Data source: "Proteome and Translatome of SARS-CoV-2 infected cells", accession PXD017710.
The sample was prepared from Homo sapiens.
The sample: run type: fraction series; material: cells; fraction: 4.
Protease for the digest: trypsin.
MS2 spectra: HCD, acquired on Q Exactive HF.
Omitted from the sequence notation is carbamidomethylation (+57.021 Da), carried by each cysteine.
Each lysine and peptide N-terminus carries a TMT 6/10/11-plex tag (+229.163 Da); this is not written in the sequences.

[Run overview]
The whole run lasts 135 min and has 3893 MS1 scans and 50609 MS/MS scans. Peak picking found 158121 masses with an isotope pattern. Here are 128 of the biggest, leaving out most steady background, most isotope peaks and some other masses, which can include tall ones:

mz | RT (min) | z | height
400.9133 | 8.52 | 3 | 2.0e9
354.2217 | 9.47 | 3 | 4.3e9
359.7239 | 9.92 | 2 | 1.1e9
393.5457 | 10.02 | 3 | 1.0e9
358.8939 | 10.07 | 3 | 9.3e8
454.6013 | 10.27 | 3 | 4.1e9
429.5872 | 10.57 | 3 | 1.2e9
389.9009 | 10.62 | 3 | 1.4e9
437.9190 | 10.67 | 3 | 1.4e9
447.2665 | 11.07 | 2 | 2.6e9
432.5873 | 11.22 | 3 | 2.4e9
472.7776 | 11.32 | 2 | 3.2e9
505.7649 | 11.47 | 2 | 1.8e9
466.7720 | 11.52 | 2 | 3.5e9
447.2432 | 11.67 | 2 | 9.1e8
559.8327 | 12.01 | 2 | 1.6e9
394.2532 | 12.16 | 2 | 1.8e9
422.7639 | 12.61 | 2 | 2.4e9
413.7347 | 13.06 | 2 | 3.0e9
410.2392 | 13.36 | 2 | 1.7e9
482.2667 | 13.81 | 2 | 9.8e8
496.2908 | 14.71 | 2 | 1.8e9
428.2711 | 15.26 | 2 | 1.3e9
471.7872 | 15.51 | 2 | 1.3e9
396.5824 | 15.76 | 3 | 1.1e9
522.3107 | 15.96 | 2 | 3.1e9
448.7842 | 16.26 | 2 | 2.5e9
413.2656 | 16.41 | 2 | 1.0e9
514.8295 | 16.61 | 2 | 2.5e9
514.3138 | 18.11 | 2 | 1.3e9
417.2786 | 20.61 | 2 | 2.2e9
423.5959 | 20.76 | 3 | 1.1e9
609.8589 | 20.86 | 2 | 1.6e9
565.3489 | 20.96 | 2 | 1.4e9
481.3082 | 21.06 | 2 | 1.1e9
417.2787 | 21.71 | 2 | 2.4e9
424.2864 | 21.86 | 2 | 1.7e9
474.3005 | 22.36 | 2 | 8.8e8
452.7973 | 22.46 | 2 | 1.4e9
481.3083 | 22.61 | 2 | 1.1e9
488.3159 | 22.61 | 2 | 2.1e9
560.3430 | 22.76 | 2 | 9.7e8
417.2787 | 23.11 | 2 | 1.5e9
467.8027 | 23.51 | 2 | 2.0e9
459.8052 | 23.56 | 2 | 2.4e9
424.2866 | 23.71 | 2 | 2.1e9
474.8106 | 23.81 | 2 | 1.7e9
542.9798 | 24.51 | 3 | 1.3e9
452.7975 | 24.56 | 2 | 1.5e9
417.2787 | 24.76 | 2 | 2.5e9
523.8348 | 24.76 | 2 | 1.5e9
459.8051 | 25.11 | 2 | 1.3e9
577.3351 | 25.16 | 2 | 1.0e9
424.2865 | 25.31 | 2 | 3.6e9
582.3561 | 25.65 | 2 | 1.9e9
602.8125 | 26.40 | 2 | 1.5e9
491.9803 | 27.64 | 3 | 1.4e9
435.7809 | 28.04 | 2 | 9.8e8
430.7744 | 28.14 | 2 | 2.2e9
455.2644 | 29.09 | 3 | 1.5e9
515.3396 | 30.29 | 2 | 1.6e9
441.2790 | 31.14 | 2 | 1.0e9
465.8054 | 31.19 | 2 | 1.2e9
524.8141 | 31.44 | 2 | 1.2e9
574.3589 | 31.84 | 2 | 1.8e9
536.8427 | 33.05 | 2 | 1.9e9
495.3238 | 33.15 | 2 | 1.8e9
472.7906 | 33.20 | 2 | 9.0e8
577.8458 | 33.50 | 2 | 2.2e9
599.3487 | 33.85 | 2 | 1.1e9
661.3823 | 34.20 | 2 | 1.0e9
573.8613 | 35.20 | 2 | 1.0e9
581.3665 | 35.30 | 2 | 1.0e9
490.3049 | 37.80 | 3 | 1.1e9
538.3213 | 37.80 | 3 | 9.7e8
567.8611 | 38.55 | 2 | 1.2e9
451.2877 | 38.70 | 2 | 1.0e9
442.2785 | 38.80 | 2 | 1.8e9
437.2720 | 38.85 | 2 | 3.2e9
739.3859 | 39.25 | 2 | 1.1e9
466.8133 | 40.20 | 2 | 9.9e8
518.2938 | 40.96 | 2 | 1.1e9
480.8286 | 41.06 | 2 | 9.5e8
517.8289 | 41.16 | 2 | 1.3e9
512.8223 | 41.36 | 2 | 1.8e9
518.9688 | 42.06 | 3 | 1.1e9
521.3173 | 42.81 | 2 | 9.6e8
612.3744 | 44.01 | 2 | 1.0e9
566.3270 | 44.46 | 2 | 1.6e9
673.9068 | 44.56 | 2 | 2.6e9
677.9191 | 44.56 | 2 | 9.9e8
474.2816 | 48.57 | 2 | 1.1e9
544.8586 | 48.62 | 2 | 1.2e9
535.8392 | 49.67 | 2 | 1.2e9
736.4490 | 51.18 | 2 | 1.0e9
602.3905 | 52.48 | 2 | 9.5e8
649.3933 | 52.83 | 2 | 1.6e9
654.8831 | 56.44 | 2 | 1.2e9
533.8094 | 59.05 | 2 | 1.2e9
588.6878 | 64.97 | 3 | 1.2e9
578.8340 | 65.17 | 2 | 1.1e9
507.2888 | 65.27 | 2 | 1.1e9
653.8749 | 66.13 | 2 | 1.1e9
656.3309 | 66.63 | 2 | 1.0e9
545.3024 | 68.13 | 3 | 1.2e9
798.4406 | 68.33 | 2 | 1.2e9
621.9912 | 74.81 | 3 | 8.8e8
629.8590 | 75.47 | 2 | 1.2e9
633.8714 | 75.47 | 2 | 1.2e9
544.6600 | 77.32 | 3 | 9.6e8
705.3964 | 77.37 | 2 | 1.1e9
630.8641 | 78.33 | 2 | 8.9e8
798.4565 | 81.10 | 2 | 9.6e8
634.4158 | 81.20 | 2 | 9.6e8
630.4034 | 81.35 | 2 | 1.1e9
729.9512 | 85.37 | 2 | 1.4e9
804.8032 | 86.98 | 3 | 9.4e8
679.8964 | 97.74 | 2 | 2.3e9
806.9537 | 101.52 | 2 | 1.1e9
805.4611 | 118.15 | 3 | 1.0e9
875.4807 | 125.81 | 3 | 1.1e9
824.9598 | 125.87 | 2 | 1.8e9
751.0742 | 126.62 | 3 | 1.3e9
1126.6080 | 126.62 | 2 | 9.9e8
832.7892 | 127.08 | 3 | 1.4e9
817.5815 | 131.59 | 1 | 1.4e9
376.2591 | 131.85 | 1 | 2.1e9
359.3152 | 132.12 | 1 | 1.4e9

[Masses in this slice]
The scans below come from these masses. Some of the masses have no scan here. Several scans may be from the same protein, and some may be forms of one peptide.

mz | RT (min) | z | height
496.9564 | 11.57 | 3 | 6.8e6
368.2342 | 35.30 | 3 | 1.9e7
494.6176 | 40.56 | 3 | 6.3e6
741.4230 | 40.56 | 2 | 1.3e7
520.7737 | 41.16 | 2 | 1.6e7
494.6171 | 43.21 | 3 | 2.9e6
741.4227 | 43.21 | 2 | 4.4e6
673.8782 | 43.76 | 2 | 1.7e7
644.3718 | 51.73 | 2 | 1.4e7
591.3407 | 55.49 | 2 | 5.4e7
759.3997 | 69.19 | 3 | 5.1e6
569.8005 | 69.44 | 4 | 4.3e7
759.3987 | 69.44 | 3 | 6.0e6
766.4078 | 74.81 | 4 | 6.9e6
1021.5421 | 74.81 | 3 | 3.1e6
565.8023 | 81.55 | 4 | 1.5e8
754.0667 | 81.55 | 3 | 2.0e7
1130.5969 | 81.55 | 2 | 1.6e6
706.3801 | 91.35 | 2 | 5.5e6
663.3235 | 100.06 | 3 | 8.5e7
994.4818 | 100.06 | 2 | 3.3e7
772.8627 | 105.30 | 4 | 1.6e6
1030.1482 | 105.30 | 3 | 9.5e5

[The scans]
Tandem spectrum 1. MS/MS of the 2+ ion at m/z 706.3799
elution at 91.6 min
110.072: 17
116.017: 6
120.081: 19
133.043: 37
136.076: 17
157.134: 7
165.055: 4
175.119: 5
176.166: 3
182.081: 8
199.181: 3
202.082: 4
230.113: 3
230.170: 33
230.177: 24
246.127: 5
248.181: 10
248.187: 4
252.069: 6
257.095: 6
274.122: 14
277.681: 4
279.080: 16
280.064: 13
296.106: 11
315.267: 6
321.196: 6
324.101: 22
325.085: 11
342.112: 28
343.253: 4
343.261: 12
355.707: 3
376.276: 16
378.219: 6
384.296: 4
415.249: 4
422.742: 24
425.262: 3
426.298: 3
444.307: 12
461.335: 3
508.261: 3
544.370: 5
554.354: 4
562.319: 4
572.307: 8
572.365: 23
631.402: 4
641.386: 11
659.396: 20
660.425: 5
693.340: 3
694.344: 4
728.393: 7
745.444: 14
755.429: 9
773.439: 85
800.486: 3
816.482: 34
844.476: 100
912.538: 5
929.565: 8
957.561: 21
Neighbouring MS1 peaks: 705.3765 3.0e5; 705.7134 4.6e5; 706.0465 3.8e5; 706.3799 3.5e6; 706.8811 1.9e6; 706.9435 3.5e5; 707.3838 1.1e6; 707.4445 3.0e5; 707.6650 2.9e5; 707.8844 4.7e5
Best match: ITQSNAILCY (secure)
Ions assigned: 133.043 -> imm C(cam); 136.076 -> imm Y; 182.081 -> y(1); 202.082 -> SN internal; 230.113 -> TQ internal; 230.170 -> whole tag; 246.127 -> LC-CO internal; 274.122 -> LC internal; 324.101 -> y(2)-H2O; 342.112 -> y(2); 343.253 -> b(1); 426.298 -> b(2)-H2O; 444.307 -> b(2); 544.370 -> a(3); 554.354 -> b(3)-H2O; 572.365 -> b(3); 631.402 -> a(4); 641.386 -> b(4)-H2O; 659.396 -> b(4); 745.444 -> a(5); 755.429 -> b(5)-H2O; 773.439 -> b(5); 816.482 -> a(6); 844.476 -> b(6); 929.565 -> a(7); 957.561 -> b(7)

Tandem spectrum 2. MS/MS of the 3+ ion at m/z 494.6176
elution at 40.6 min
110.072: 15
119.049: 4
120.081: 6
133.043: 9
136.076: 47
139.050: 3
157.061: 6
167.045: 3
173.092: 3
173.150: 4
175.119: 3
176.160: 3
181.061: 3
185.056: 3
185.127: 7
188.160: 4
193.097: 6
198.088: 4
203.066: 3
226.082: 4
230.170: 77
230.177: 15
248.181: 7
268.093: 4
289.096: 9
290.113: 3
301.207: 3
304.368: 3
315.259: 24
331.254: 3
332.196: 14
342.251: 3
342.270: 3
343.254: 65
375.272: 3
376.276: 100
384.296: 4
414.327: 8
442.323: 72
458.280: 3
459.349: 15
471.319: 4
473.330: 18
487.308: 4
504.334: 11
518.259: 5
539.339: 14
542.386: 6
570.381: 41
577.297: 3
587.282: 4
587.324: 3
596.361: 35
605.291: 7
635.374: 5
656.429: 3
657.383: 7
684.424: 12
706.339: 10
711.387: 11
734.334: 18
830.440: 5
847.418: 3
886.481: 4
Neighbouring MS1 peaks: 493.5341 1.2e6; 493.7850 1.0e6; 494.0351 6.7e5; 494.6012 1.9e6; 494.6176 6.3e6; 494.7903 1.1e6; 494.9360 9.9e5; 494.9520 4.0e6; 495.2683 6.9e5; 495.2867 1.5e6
Best match: IVQNSN[+0.9840]GYK (secure)
Ions assigned: 136.076 -> imm Y; 185.056 -> SN[+0.9840]-H2O internal; 203.066 -> SN[+0.9840] internal; 230.170 -> whole tag; 315.259 -> a(1); 343.254 -> b(1); 376.276 -> y(1); 414.327 -> a(2); 442.323 -> b(2); 539.339 -> y(2); 542.386 -> a(3); 570.381 -> b(3); 596.361 -> y(3); 656.429 -> a(4); 684.424 -> b(4); 711.387 -> y(4); 886.481 -> b(6)

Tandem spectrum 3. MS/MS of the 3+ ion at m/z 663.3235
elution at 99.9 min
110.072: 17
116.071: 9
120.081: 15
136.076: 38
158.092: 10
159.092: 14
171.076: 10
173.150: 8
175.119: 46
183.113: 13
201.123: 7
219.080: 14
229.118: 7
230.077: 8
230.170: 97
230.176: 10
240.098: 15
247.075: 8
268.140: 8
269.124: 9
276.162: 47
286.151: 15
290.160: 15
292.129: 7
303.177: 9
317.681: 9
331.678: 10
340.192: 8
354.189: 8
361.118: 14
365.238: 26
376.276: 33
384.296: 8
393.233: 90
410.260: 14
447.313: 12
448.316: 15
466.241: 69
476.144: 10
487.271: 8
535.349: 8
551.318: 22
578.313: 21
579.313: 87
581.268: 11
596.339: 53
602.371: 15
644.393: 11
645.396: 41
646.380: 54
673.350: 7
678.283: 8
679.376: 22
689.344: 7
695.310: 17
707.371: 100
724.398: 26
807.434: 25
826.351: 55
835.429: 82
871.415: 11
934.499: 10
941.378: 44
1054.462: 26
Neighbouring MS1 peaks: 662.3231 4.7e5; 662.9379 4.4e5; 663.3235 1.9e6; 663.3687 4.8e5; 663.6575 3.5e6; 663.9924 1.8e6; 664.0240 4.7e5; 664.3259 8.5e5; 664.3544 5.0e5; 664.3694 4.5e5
Best match: YWQQVIDMNDYQR (secure)
Ions assigned: 136.076 -> imm Y; 158.092 -> y(1)-NH3; 159.092 -> imm W; 175.119 -> y(1); 201.123 -> ID-CO internal; 219.080 -> DM-CO internal; 229.118 -> ID internal; 230.077 -> ND internal; 230.170 -> whole tag; 247.075 -> DM internal; 286.151 -> y(2)-NH3; 292.129 -> YQ internal; 303.177 -> y(2); 361.118 -> DMN internal; 365.238 -> a(1); 393.233 -> b(1); 466.241 -> y(3); 476.144 -> DMND internal; 551.318 -> a(2); 579.313 -> b(2); 581.268 -> y(4); 678.283 -> y(5)-NH3; 679.376 -> a(3); 695.310 -> y(5); 707.371 -> b(3); 807.434 -> a(4); 826.351 -> y(6); 835.429 -> b(4); 934.499 -> b(5); 941.378 -> y(7); 1054.462 -> y(8)

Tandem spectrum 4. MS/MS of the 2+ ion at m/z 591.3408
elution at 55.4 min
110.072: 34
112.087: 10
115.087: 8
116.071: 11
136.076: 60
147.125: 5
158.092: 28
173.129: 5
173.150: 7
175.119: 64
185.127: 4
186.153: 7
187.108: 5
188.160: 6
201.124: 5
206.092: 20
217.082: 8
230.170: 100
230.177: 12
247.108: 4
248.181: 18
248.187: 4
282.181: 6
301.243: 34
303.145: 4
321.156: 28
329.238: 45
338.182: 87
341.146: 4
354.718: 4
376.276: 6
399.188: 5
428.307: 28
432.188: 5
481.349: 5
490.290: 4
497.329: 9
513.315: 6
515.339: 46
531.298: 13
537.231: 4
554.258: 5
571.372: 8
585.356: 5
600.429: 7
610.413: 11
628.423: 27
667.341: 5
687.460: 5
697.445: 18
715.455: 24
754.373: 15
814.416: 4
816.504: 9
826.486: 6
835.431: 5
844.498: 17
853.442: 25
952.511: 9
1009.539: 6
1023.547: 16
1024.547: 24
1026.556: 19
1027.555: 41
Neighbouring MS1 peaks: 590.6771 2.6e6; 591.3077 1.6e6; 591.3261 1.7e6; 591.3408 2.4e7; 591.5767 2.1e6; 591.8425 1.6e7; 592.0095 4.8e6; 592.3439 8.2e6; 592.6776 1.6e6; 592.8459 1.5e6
Best match: VVSLSEYR (secure)
Ions assigned: 112.087 -> imm R-NH3; 136.076 -> imm Y; 158.092 -> y(1)-NH3; 173.129 -> SL-CO internal; 175.119 -> y(1); 187.108 -> VS internal; 201.124 -> SL internal; 217.082 -> SE internal; 230.170 -> whole tag; 301.243 -> a(1); 321.156 -> y(2)-NH3; 329.238 -> b(1); 338.182 -> y(2); 428.307 -> b(2); 497.329 -> b(3)-H2O; 515.339 -> b(3); 537.231 -> y(4)-NH3; 554.258 -> y(4); 600.429 -> a(4); 610.413 -> b(4)-H2O; 628.423 -> b(4); 667.341 -> y(5); 687.460 -> a(5); 697.445 -> b(5)-H2O; 715.455 -> b(5); 754.373 -> y(6); 816.504 -> a(6); 826.486 -> b(6)-H2O; 835.431 -> y(7)-H2O; 844.498 -> b(6); 853.442 -> y(7)

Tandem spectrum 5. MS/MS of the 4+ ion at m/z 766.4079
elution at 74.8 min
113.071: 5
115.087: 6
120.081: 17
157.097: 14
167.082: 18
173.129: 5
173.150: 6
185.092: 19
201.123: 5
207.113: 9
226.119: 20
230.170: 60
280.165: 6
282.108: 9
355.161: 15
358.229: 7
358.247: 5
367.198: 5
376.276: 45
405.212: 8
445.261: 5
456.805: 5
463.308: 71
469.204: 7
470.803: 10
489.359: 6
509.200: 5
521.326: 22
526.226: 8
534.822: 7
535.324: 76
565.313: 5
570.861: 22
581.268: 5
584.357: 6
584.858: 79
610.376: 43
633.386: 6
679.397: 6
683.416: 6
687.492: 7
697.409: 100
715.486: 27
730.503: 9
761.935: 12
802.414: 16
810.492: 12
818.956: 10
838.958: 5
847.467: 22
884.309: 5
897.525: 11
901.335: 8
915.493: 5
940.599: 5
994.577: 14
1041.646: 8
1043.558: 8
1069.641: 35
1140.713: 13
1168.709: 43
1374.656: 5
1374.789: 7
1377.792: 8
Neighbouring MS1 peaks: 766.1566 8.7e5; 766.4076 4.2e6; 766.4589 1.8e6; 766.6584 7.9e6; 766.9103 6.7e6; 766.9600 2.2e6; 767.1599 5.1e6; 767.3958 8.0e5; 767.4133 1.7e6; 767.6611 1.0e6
Best match: QKPQEVPQENGMEDPSISFSK (secure)
Ions assigned: 120.081 -> imm F; 157.097 -> PS-CO internal; 167.082 -> PS-H2O internal; 173.129 -> SI-CO internal; 185.092 -> PS internal; 201.123 -> SI internal; 226.119 -> PQ internal; 230.170 -> whole tag; 355.161 -> PQE internal; 358.229 -> b(1); 358.247 -> b(2)^2+; 376.276 -> y(1); 463.308 -> y(2); 469.204 -> PQEN internal; 470.803 -> b(4)^2+; 526.226 -> PQENG internal; 535.324 -> b(5)^2+; 584.858 -> b(6)^2+; 610.376 -> y(3); 633.386 -> b(7)^2+; 679.397 -> y(4)-H2O; 687.492 -> a(2); 697.409 -> y(4); 715.486 -> b(2); 761.935 -> b(9)^2+; 810.492 -> y(5); 818.956 -> b(10)^2+; 838.958 -> b(11)-NH3^2+; 847.467 -> b(11)^2+; 897.525 -> y(6); 940.599 -> b(4); 994.577 -> y(7); 1041.646 -> a(5); 1069.641 -> b(5); 1140.713 -> a(6); 1168.709 -> b(6)

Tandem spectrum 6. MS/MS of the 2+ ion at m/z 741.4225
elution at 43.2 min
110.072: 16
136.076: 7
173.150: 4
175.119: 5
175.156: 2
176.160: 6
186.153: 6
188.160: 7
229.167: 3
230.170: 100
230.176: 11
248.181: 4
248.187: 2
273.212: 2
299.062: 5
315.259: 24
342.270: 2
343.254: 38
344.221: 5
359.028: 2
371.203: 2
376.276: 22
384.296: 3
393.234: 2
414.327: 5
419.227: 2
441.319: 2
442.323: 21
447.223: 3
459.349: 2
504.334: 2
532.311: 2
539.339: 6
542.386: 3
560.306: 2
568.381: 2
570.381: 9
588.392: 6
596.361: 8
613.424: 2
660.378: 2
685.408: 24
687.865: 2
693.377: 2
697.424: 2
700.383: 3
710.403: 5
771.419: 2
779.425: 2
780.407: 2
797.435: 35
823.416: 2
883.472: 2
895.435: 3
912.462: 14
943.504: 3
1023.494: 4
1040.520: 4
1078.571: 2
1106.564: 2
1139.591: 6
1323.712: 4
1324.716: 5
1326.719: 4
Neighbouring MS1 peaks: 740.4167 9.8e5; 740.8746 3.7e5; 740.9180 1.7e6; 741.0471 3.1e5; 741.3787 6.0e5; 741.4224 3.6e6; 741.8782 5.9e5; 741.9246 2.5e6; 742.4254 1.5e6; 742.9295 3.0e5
Same neutral mass as scan 2, at another charge, but 3 min later. A modification may sit on another residue here, which would move the fragments between the two sites. Recurring here: that scan's b(1), b(2), b(3), y(1), y(2) and y(3).
Best match: IVQN[+0.9840]SNGYK (secure)
Ions assigned: 136.076 -> imm Y; 230.170 -> whole tag; 315.259 -> a(1); 343.254 -> b(1); 376.276 -> y(1); 414.327 -> a(2); 442.323 -> b(2); 539.339 -> y(2); 542.386 -> a(3); 570.381 -> b(3); 596.361 -> y(3); 685.408 -> b(4); 693.377 -> y(4)-NH3; 710.403 -> y(4); 779.425 -> y(5)-H2O; 780.407 -> y(5)-NH3; 797.435 -> y(5); 895.435 -> y(6)-NH3; 912.462 -> y(6); 943.504 -> b(7); 1023.494 -> y(7)-NH3; 1040.520 -> y(7); 1078.571 -> a(8); 1106.564 -> b(8); 1139.591 -> y(8)

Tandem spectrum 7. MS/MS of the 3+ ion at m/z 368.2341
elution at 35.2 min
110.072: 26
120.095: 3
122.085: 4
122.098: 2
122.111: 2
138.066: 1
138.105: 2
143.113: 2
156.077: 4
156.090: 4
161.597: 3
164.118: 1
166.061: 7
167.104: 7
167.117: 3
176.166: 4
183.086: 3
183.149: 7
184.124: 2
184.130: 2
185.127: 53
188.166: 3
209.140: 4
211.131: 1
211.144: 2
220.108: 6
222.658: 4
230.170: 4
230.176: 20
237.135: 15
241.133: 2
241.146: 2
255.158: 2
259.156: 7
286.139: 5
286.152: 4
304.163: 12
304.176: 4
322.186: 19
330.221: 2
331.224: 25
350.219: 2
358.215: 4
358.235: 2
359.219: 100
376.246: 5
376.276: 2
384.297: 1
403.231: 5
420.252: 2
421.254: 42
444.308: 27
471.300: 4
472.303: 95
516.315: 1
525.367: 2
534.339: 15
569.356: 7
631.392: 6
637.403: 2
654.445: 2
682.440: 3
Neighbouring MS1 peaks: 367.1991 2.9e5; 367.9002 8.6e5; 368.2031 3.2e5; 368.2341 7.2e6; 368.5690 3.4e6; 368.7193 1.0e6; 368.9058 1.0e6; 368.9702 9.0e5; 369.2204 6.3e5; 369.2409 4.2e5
Best match: ELPLVFR (outside chance); alternatively ELLPVFR (outside chance)
Ions assigned for the leading candidate: 161.597 -> y(2)^2+; 183.149 -> LP-CO internal; 211.131 -> y(3)^2+; 211.144 -> LP internal; 230.170 -> whole tag; 259.156 -> y(4)-NH3^2+; 304.176 -> y(2)-H2O; 322.186 -> y(2); 421.254 -> y(3); 472.303 -> b(2); 534.339 -> y(4); 569.356 -> b(3); 631.392 -> y(5); 682.440 -> b(4)

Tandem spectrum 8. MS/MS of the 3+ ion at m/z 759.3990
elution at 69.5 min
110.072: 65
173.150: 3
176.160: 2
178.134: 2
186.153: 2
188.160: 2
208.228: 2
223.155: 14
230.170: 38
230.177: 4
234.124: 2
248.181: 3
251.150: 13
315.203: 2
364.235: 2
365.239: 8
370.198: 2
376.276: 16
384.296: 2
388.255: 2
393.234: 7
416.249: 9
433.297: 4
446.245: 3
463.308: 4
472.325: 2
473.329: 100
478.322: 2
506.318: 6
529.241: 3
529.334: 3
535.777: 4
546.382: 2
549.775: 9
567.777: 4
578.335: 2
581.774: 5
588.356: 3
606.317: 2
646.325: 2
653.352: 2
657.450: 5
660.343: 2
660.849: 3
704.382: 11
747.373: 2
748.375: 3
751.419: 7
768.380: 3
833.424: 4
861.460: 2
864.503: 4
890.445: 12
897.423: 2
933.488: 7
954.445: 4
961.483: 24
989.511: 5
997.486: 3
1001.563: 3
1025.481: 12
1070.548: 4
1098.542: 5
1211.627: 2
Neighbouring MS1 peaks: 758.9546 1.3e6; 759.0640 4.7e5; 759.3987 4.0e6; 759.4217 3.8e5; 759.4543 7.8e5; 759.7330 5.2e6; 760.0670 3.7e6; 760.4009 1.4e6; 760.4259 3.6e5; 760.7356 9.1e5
Best match: YLM[+15.9949]DEGAHLHIYDPK (secure)
Ions assigned: 110.072 -> imm H; 223.155 -> HL-CO internal; 230.170 -> whole tag; 251.150 -> HL internal; 364.235 -> LHI internal; 365.239 -> a(1); 376.276 -> y(1); 393.234 -> b(1); 473.329 -> y(2); 478.322 -> a(2); 506.318 -> b(2); 529.241 -> HIYD internal; 581.774 -> b(8)^2+; 588.356 -> y(3); 653.352 -> b(3); 704.382 -> b(4)-CH4SO; 751.419 -> y(4); 768.380 -> b(4); 833.424 -> b(5)-CH4SO; 864.503 -> y(5); 890.445 -> b(6)-CH4SO; 897.423 -> b(5); 954.445 -> b(6); 961.483 -> b(7)-CH4SO; 997.486 -> a(7); 1001.563 -> y(6); 1025.481 -> b(7); 1098.542 -> b(8)-CH4SO; 1211.627 -> b(9)-CH4SO

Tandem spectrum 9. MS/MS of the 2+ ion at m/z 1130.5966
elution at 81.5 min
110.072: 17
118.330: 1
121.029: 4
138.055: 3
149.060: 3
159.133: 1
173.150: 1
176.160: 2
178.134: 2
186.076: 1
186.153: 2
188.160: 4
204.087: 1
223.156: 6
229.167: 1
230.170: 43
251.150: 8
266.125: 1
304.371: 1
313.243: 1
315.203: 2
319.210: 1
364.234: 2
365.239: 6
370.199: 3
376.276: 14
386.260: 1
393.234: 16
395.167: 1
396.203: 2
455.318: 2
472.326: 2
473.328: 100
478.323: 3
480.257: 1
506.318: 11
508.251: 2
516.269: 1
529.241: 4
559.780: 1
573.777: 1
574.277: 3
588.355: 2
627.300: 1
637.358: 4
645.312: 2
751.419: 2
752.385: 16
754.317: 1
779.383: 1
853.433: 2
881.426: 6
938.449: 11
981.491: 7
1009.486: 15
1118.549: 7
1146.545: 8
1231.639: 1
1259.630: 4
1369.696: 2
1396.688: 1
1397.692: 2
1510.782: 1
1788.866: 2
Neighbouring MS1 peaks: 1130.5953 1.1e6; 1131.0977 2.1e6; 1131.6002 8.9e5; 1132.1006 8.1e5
Against scan 8, this peptide measures about 16.00 Da lighter. The peaks in common include that scan's b(1), b(2), y(1), y(2), y(3) and y(4). Moved by the same mass: that scan's b(3) to 637.358, b(4) to 752.385, b(5) to 881.426, b(6) to 938.449, b(7) to 1009.486.
Best match: YLMDEGAHLHIYDPK (secure)
Ions assigned: 110.072 -> imm H; 223.156 -> HL-CO internal; 230.170 -> whole tag; 251.150 -> HL internal; 266.125 -> GAH internal; 364.234 -> LHI internal; 365.239 -> a(1); 376.276 -> y(1); 393.234 -> b(1); 395.167 -> EGAH internal; 455.318 -> y(2)-H2O; 473.328 -> y(2); 478.323 -> a(2); 506.318 -> b(2); 529.241 -> HIYD internal; 573.777 -> b(8)^2+; 588.355 -> y(3); 637.358 -> b(3); 751.419 -> y(4); 752.385 -> b(4); 853.433 -> a(5); 881.426 -> b(5); 938.449 -> b(6); 981.491 -> a(7); 1009.486 -> b(7); 1118.549 -> a(8); 1146.545 -> b(8); 1231.639 -> a(9); 1259.630 -> b(9); 1396.688 -> b(10); 1397.692 -> b(10) isotope

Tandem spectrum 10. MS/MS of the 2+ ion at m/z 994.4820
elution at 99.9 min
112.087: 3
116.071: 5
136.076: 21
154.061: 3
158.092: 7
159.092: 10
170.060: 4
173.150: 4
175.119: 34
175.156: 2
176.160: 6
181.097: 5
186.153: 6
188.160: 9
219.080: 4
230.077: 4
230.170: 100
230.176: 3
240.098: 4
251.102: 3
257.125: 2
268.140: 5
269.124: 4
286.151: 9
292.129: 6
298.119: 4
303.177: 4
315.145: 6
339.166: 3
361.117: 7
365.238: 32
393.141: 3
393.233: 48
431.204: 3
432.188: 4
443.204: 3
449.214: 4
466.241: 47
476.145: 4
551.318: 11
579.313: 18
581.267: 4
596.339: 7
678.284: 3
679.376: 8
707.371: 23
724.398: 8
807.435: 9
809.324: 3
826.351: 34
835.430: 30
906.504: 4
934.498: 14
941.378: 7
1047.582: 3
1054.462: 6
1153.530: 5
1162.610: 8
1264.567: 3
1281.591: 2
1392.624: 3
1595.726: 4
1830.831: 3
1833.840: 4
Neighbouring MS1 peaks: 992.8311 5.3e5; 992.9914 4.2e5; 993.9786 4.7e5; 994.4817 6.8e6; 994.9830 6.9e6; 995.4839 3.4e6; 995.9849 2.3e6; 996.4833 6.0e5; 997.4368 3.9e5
Same neutral mass as scan 3, at another charge and at about the same time. The peaks in common include scan 3's b(5), y(1), y(2), y(3), y(4), y(6), y(7) and y(8).
Best match: YWQQVIDMNDYQR (secure)
Ions assigned: 112.087 -> imm R-NH3; 136.076 -> imm Y; 158.092 -> y(1)-NH3; 159.092 -> imm W; 175.119 -> y(1); 230.077 -> ND internal; 230.170 -> whole tag; 257.125 -> QQ internal; 286.151 -> y(2)-NH3; 292.129 -> YQ internal; 303.177 -> y(2); 315.145 -> WQ internal; 361.117 -> DMN internal; 365.238 -> a(1); 393.141 -> NDY internal; 393.233 -> b(1); 443.204 -> WQQ internal; 449.214 -> y(3)-NH3; 466.241 -> y(3); 476.145 -> DMND internal; 551.318 -> a(2); 579.313 -> b(2); 581.267 -> y(4); 678.284 -> y(5)-NH3; 679.376 -> a(3); 707.371 -> b(3); 807.435 -> a(4); 809.324 -> y(6)-NH3; 826.351 -> y(6); 835.430 -> b(4); 906.504 -> a(5); 934.498 -> b(5); 941.378 -> y(7); 1047.582 -> b(6); 1054.462 -> y(8); 1153.530 -> y(9); 1162.610 -> b(7); 1264.567 -> y(10)-NH3; 1281.591 -> y(10); 1392.624 -> y(11)-NH3; 1595.726 -> y(12)

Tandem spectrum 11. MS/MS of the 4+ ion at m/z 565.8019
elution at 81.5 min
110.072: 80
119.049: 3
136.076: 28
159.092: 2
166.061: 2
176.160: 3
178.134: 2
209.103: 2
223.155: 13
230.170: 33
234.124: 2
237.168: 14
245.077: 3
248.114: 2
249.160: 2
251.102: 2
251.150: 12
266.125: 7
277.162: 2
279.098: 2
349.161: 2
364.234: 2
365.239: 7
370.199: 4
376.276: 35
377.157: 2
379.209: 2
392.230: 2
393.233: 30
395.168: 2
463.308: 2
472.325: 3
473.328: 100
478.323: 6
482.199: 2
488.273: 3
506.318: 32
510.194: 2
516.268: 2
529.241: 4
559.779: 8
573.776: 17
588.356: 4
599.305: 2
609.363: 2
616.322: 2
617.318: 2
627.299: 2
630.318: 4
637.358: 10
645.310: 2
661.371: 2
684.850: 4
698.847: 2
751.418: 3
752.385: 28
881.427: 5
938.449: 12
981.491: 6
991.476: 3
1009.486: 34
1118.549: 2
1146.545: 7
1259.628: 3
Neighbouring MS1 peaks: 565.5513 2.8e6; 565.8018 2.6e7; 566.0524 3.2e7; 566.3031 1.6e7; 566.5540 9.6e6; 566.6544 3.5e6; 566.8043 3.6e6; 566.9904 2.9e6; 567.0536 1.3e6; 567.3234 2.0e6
Same neutral mass as scan 9, in a different charge state and at about the same time. The peaks in common include scan 9's b(7), b(8), b(8)^2+, b(9), y(1), y(2), y(3) and y(4).
Best match: YLMDEGAHLHIYDPK (secure)
Ions assigned: 110.072 -> imm H; 136.076 -> imm Y; 209.103 -> AH internal; 223.155 -> HL-CO internal; 230.170 -> whole tag; 237.168 -> y(2)^2+; 245.077 -> DE internal; 251.102 -> YD-CO internal; 251.150 -> HL internal; 266.125 -> GAH internal; 279.098 -> YD internal; 364.234 -> LHI internal; 365.239 -> a(1); 376.276 -> y(1); 379.209 -> GAHL internal; 393.233 -> b(1); 395.168 -> EGAH internal; 473.328 -> y(2); 478.323 -> a(2); 506.318 -> b(2); 529.241 -> HIYD internal; 573.776 -> b(8)^2+; 588.356 -> y(3); 609.363 -> a(3); 630.318 -> b(9)^2+; 637.358 -> b(3); 698.847 -> b(10)^2+; 751.418 -> y(4); 752.385 -> b(4); 881.427 -> b(5); 938.449 -> b(6); 981.491 -> a(7); 991.476 -> b(7)-H2O; 1009.486 -> b(7); 1118.549 -> a(8); 1146.545 -> b(8); 1259.628 -> b(9)

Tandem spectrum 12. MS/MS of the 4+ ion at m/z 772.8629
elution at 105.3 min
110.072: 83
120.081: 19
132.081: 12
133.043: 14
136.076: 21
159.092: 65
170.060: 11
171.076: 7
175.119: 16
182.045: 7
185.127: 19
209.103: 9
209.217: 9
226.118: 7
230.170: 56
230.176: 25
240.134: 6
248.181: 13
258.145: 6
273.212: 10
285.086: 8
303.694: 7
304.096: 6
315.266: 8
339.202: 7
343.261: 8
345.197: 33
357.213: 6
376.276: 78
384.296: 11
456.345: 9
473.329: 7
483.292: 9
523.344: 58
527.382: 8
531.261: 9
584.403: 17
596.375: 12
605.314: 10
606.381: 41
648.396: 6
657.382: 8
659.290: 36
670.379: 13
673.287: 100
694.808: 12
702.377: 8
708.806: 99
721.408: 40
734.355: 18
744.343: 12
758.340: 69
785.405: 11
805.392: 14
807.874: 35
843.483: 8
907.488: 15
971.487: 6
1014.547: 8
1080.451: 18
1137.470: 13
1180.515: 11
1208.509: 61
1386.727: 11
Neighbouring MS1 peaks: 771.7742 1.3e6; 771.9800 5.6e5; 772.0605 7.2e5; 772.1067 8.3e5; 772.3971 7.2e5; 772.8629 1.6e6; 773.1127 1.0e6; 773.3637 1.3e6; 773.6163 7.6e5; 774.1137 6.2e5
Best match: DPYEACDGAHAVVICTEWDM[+15.9949]FK (secure)
Ions assigned: 110.072 -> imm H; 120.081 -> imm F; 133.043 -> imm C(cam); 136.076 -> imm Y; 159.092 -> imm W; 209.103 -> AH internal; 230.170 -> whole tag; 345.197 -> b(1); 376.276 -> y(1); 523.344 -> y(2); 605.314 -> b(3); 606.381 -> y(3)-CH4SO; 670.379 -> y(3); 673.287 -> b(10)^2+; 708.806 -> b(11)^2+; 721.408 -> y(4)-CH4SO; 734.355 -> b(4); 758.340 -> b(12)^2+; 785.405 -> y(4); 805.392 -> b(5); 807.874 -> b(13)^2+; 907.488 -> y(5)-CH4SO; 971.487 -> y(5); 1080.451 -> b(7); 1137.470 -> b(8); 1180.515 -> a(9); 1208.509 -> b(9)

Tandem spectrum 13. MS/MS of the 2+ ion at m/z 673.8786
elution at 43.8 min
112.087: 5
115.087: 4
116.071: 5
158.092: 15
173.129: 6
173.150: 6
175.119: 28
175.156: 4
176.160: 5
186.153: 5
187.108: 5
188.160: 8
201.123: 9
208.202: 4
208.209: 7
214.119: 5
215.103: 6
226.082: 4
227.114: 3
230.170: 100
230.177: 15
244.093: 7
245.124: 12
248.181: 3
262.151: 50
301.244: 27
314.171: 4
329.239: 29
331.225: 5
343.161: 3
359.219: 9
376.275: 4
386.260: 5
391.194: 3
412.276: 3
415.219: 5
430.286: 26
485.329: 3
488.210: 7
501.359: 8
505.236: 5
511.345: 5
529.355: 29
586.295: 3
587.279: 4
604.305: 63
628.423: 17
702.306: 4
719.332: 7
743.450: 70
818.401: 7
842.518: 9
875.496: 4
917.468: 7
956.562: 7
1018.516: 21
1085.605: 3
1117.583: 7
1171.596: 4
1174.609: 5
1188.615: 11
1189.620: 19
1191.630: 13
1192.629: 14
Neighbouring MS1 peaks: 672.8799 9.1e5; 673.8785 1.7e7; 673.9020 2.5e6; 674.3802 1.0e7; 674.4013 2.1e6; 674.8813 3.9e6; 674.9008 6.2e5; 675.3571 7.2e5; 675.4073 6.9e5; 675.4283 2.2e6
Best match: VTVVDVNESR (secure)
Ions assigned: 112.087 -> imm R-NH3; 158.092 -> y(1)-NH3; 173.129 -> TV-CO internal; 175.119 -> y(1); 187.108 -> VD-CO internal; 201.123 -> TV internal; 214.119 -> VN internal; 215.103 -> VD internal; 226.082 -> NE-H2O internal; 230.170 -> whole tag; 244.093 -> NE internal; 245.124 -> y(2)-NH3; 262.151 -> y(2); 301.244 -> a(1); 314.171 -> VVD internal; 329.239 -> b(1); 343.161 -> VNE internal; 391.194 -> y(3); 412.276 -> b(2)-H2O; 415.219 -> TVVD internal; 430.286 -> b(2); 488.210 -> y(4)-NH3; 501.359 -> a(3); 505.236 -> y(4); 511.345 -> b(3)-H2O; 529.355 -> b(3); 586.295 -> y(5)-H2O; 587.279 -> y(5)-NH3; 604.305 -> y(5); 628.423 -> b(4); 702.306 -> y(6)-NH3; 719.332 -> y(6); 743.450 -> b(5); 818.401 -> y(7); 842.518 -> b(6); 917.468 -> y(8); 956.562 -> b(7); 1018.516 -> y(9); 1085.605 -> b(8)

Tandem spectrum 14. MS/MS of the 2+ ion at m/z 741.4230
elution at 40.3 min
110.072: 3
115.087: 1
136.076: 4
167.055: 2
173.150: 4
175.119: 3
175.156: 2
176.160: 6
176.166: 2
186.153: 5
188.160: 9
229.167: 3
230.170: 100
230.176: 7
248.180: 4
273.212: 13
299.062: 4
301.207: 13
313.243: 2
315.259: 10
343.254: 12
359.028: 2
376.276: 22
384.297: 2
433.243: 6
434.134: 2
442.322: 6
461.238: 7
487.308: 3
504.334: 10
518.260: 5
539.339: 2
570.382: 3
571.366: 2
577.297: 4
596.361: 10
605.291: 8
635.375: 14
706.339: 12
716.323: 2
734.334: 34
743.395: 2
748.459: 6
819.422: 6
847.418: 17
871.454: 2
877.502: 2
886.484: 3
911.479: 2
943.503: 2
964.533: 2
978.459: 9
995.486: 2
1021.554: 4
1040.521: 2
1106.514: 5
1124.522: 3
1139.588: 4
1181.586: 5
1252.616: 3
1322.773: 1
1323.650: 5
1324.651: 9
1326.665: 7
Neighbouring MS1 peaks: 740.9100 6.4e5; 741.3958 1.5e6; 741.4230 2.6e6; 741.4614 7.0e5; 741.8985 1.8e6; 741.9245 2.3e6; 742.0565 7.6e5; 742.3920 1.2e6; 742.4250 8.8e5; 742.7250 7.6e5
The same neutral mass as scan 2, in a different charge state and at about the same time. A modification may sit on another residue here, which would move the fragments between the two sites. The peaks in common include scan 2's b(1), b(2), b(6), y(1), y(2) and y(3).
Best match: IVQ[+0.9840]NSNGYK (favoured); alternatively IVQNSN[+0.9840]GYK (outside chance)
Ions assigned for the leading candidate: 136.076 -> imm Y; 230.170 -> whole tag; 315.259 -> a(1); 343.254 -> b(1); 376.276 -> y(1); 442.322 -> b(2); 539.339 -> y(2); 571.366 -> b(3); 596.361 -> y(3); 886.484 -> b(6); 911.479 -> y(6); 943.503 -> b(7); 1040.521 -> y(7); 1139.588 -> y(8)

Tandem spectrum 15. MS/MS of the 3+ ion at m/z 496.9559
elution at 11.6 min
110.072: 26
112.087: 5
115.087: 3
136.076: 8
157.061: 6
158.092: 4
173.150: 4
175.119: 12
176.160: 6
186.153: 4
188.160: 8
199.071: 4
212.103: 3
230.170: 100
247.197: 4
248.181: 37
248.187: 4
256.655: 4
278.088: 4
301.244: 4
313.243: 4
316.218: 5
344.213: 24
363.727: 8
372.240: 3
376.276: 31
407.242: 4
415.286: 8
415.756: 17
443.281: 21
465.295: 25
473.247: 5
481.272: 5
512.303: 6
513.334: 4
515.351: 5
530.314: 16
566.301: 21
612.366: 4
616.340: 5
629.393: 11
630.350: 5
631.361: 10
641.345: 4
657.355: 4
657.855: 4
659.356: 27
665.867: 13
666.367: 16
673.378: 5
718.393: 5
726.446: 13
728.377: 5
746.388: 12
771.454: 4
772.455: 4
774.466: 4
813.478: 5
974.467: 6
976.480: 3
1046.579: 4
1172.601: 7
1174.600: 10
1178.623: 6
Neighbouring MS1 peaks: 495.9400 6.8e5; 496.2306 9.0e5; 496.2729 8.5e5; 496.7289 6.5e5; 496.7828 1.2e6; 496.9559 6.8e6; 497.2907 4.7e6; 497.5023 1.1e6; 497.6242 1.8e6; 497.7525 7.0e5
Best match: NVSESPNRK (secure)
Ions assigned: 112.087 -> imm R-NH3; 230.170 -> whole tag; 316.218 -> a(1); 344.213 -> b(1); 363.727 -> y(4)-NH3^2+; 372.240 -> y(4)^2+; 376.276 -> y(1); 407.242 -> y(5)-NH3^2+; 415.286 -> a(2); 415.756 -> y(5)^2+; 443.281 -> b(2); 512.303 -> b(3)-H2O; 515.351 -> y(2)-NH3; 530.314 -> b(3); 629.393 -> y(3)-NH3; 631.361 -> a(4); 641.345 -> b(4)-H2O; 659.356 -> b(4); 718.393 -> a(5); 726.446 -> y(4)-NH3; 728.377 -> b(5)-H2O; 746.388 -> b(5); 813.478 -> y(5)-NH3; 1046.579 -> y(7)

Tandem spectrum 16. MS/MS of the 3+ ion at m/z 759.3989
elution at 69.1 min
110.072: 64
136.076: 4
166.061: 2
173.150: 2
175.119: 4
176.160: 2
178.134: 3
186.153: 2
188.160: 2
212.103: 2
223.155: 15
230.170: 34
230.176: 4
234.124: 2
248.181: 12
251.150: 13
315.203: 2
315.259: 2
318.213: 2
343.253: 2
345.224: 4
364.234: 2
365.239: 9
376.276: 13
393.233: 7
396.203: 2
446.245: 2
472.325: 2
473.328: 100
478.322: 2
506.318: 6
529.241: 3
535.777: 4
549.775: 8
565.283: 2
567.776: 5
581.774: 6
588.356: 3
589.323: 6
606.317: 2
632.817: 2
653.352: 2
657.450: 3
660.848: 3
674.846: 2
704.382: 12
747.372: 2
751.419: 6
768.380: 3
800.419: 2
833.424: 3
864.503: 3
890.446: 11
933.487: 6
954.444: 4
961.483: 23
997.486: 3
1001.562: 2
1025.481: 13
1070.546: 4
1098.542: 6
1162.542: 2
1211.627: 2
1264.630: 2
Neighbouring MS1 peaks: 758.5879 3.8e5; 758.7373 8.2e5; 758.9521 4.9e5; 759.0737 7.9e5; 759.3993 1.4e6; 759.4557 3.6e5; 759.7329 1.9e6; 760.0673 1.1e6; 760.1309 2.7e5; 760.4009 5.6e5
Same precursor as scan 8 and at about the same time. Recurring here: scan 8's b(7), b(8)^2+, y(1), y(2), y(3), y(4), y(5) and y(6).
Best match: YLM[+15.9949]DEGAHLHIYDPK (secure)
Ions assigned: 110.072 -> imm H; 136.076 -> imm Y; 223.155 -> HL-CO internal; 230.170 -> whole tag; 251.150 -> HL internal; 364.234 -> LHI internal; 365.239 -> a(1); 376.276 -> y(1); 393.233 -> b(1); 473.328 -> y(2); 478.322 -> a(2); 506.318 -> b(2); 529.241 -> HIYD internal; 581.774 -> b(8)^2+; 588.356 -> y(3); 653.352 -> b(3); 704.382 -> b(4)-CH4SO; 751.419 -> y(4); 768.380 -> b(4); 833.424 -> b(5)-CH4SO; 864.503 -> y(5); 890.446 -> b(6)-CH4SO; 954.444 -> b(6); 961.483 -> b(7)-CH4SO; 997.486 -> a(7); 1001.562 -> y(6); 1025.481 -> b(7); 1098.542 -> b(8)-CH4SO; 1162.542 -> b(8); 1211.627 -> b(9)-CH4SO

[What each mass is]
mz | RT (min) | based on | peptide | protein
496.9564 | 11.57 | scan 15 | NVSESPNRK | PPIG
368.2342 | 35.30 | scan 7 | ELPLVFR (only a guess) | -
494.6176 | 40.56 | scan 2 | IVQNSN[+0.9840]GYK | UGDH
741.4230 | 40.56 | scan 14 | IVQ[+0.9840]NSNGYK (site uncertain) | UGDH
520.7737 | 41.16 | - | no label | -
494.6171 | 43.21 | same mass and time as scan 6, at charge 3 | IVQN[+0.9840]SNGYK | UGDH
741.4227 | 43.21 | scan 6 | IVQN[+0.9840]SNGYK | UGDH
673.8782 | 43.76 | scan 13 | VTVVDVNESR | UGDH
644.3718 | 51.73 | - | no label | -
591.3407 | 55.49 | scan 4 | VVSLSEYR | NOP56
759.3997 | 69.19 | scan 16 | YLM[+15.9949]DEGAHLHIYDPK | UGDH
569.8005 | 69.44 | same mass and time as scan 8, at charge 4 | YLM[+15.9949]DEGAHLHIYDPK | UGDH
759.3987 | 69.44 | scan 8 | YLM[+15.9949]DEGAHLHIYDPK | UGDH
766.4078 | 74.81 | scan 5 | QKPQEVPQENGMEDPSISFSK | NOP56
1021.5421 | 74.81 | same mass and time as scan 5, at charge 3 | QKPQEVPQENGMEDPSISFSK | NOP56
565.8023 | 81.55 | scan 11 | YLMDEGAHLHIYDPK | UGDH
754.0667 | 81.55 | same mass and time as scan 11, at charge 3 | YLMDEGAHLHIYDPK | UGDH
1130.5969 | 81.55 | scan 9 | YLMDEGAHLHIYDPK | UGDH
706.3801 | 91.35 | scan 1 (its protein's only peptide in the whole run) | ITQSNAILCY | GSTM1 (or a close relative) (rests on one peptide)
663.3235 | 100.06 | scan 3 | YWQQVIDMNDYQR | UGDH
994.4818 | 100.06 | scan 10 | YWQQVIDMNDYQR | UGDH
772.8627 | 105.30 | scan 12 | DPYEACDGAHAVVICTEWDM[+15.9949]FK | UGDH
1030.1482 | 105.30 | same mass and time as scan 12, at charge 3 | DPYEACDGAHAVVICTEWDM[+15.9949]FK | UGDH

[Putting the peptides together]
- Scans 2, 3, 6, 8, 9, 10, 11, 12, 13, 14 and 16: 5 peptides of UDP-glucose 6-dehydrogenase (UGDH, O60701). These scans cover residues 32-41, 116-124, 299-311, 356-370 and 400-421 of its 494 residues.
- Scans 4 and 5: 2 peptides of Nucleolar protein 56 (NOP56, O00567). These scans cover residues 271-278 and 485-505 of its 594 residues.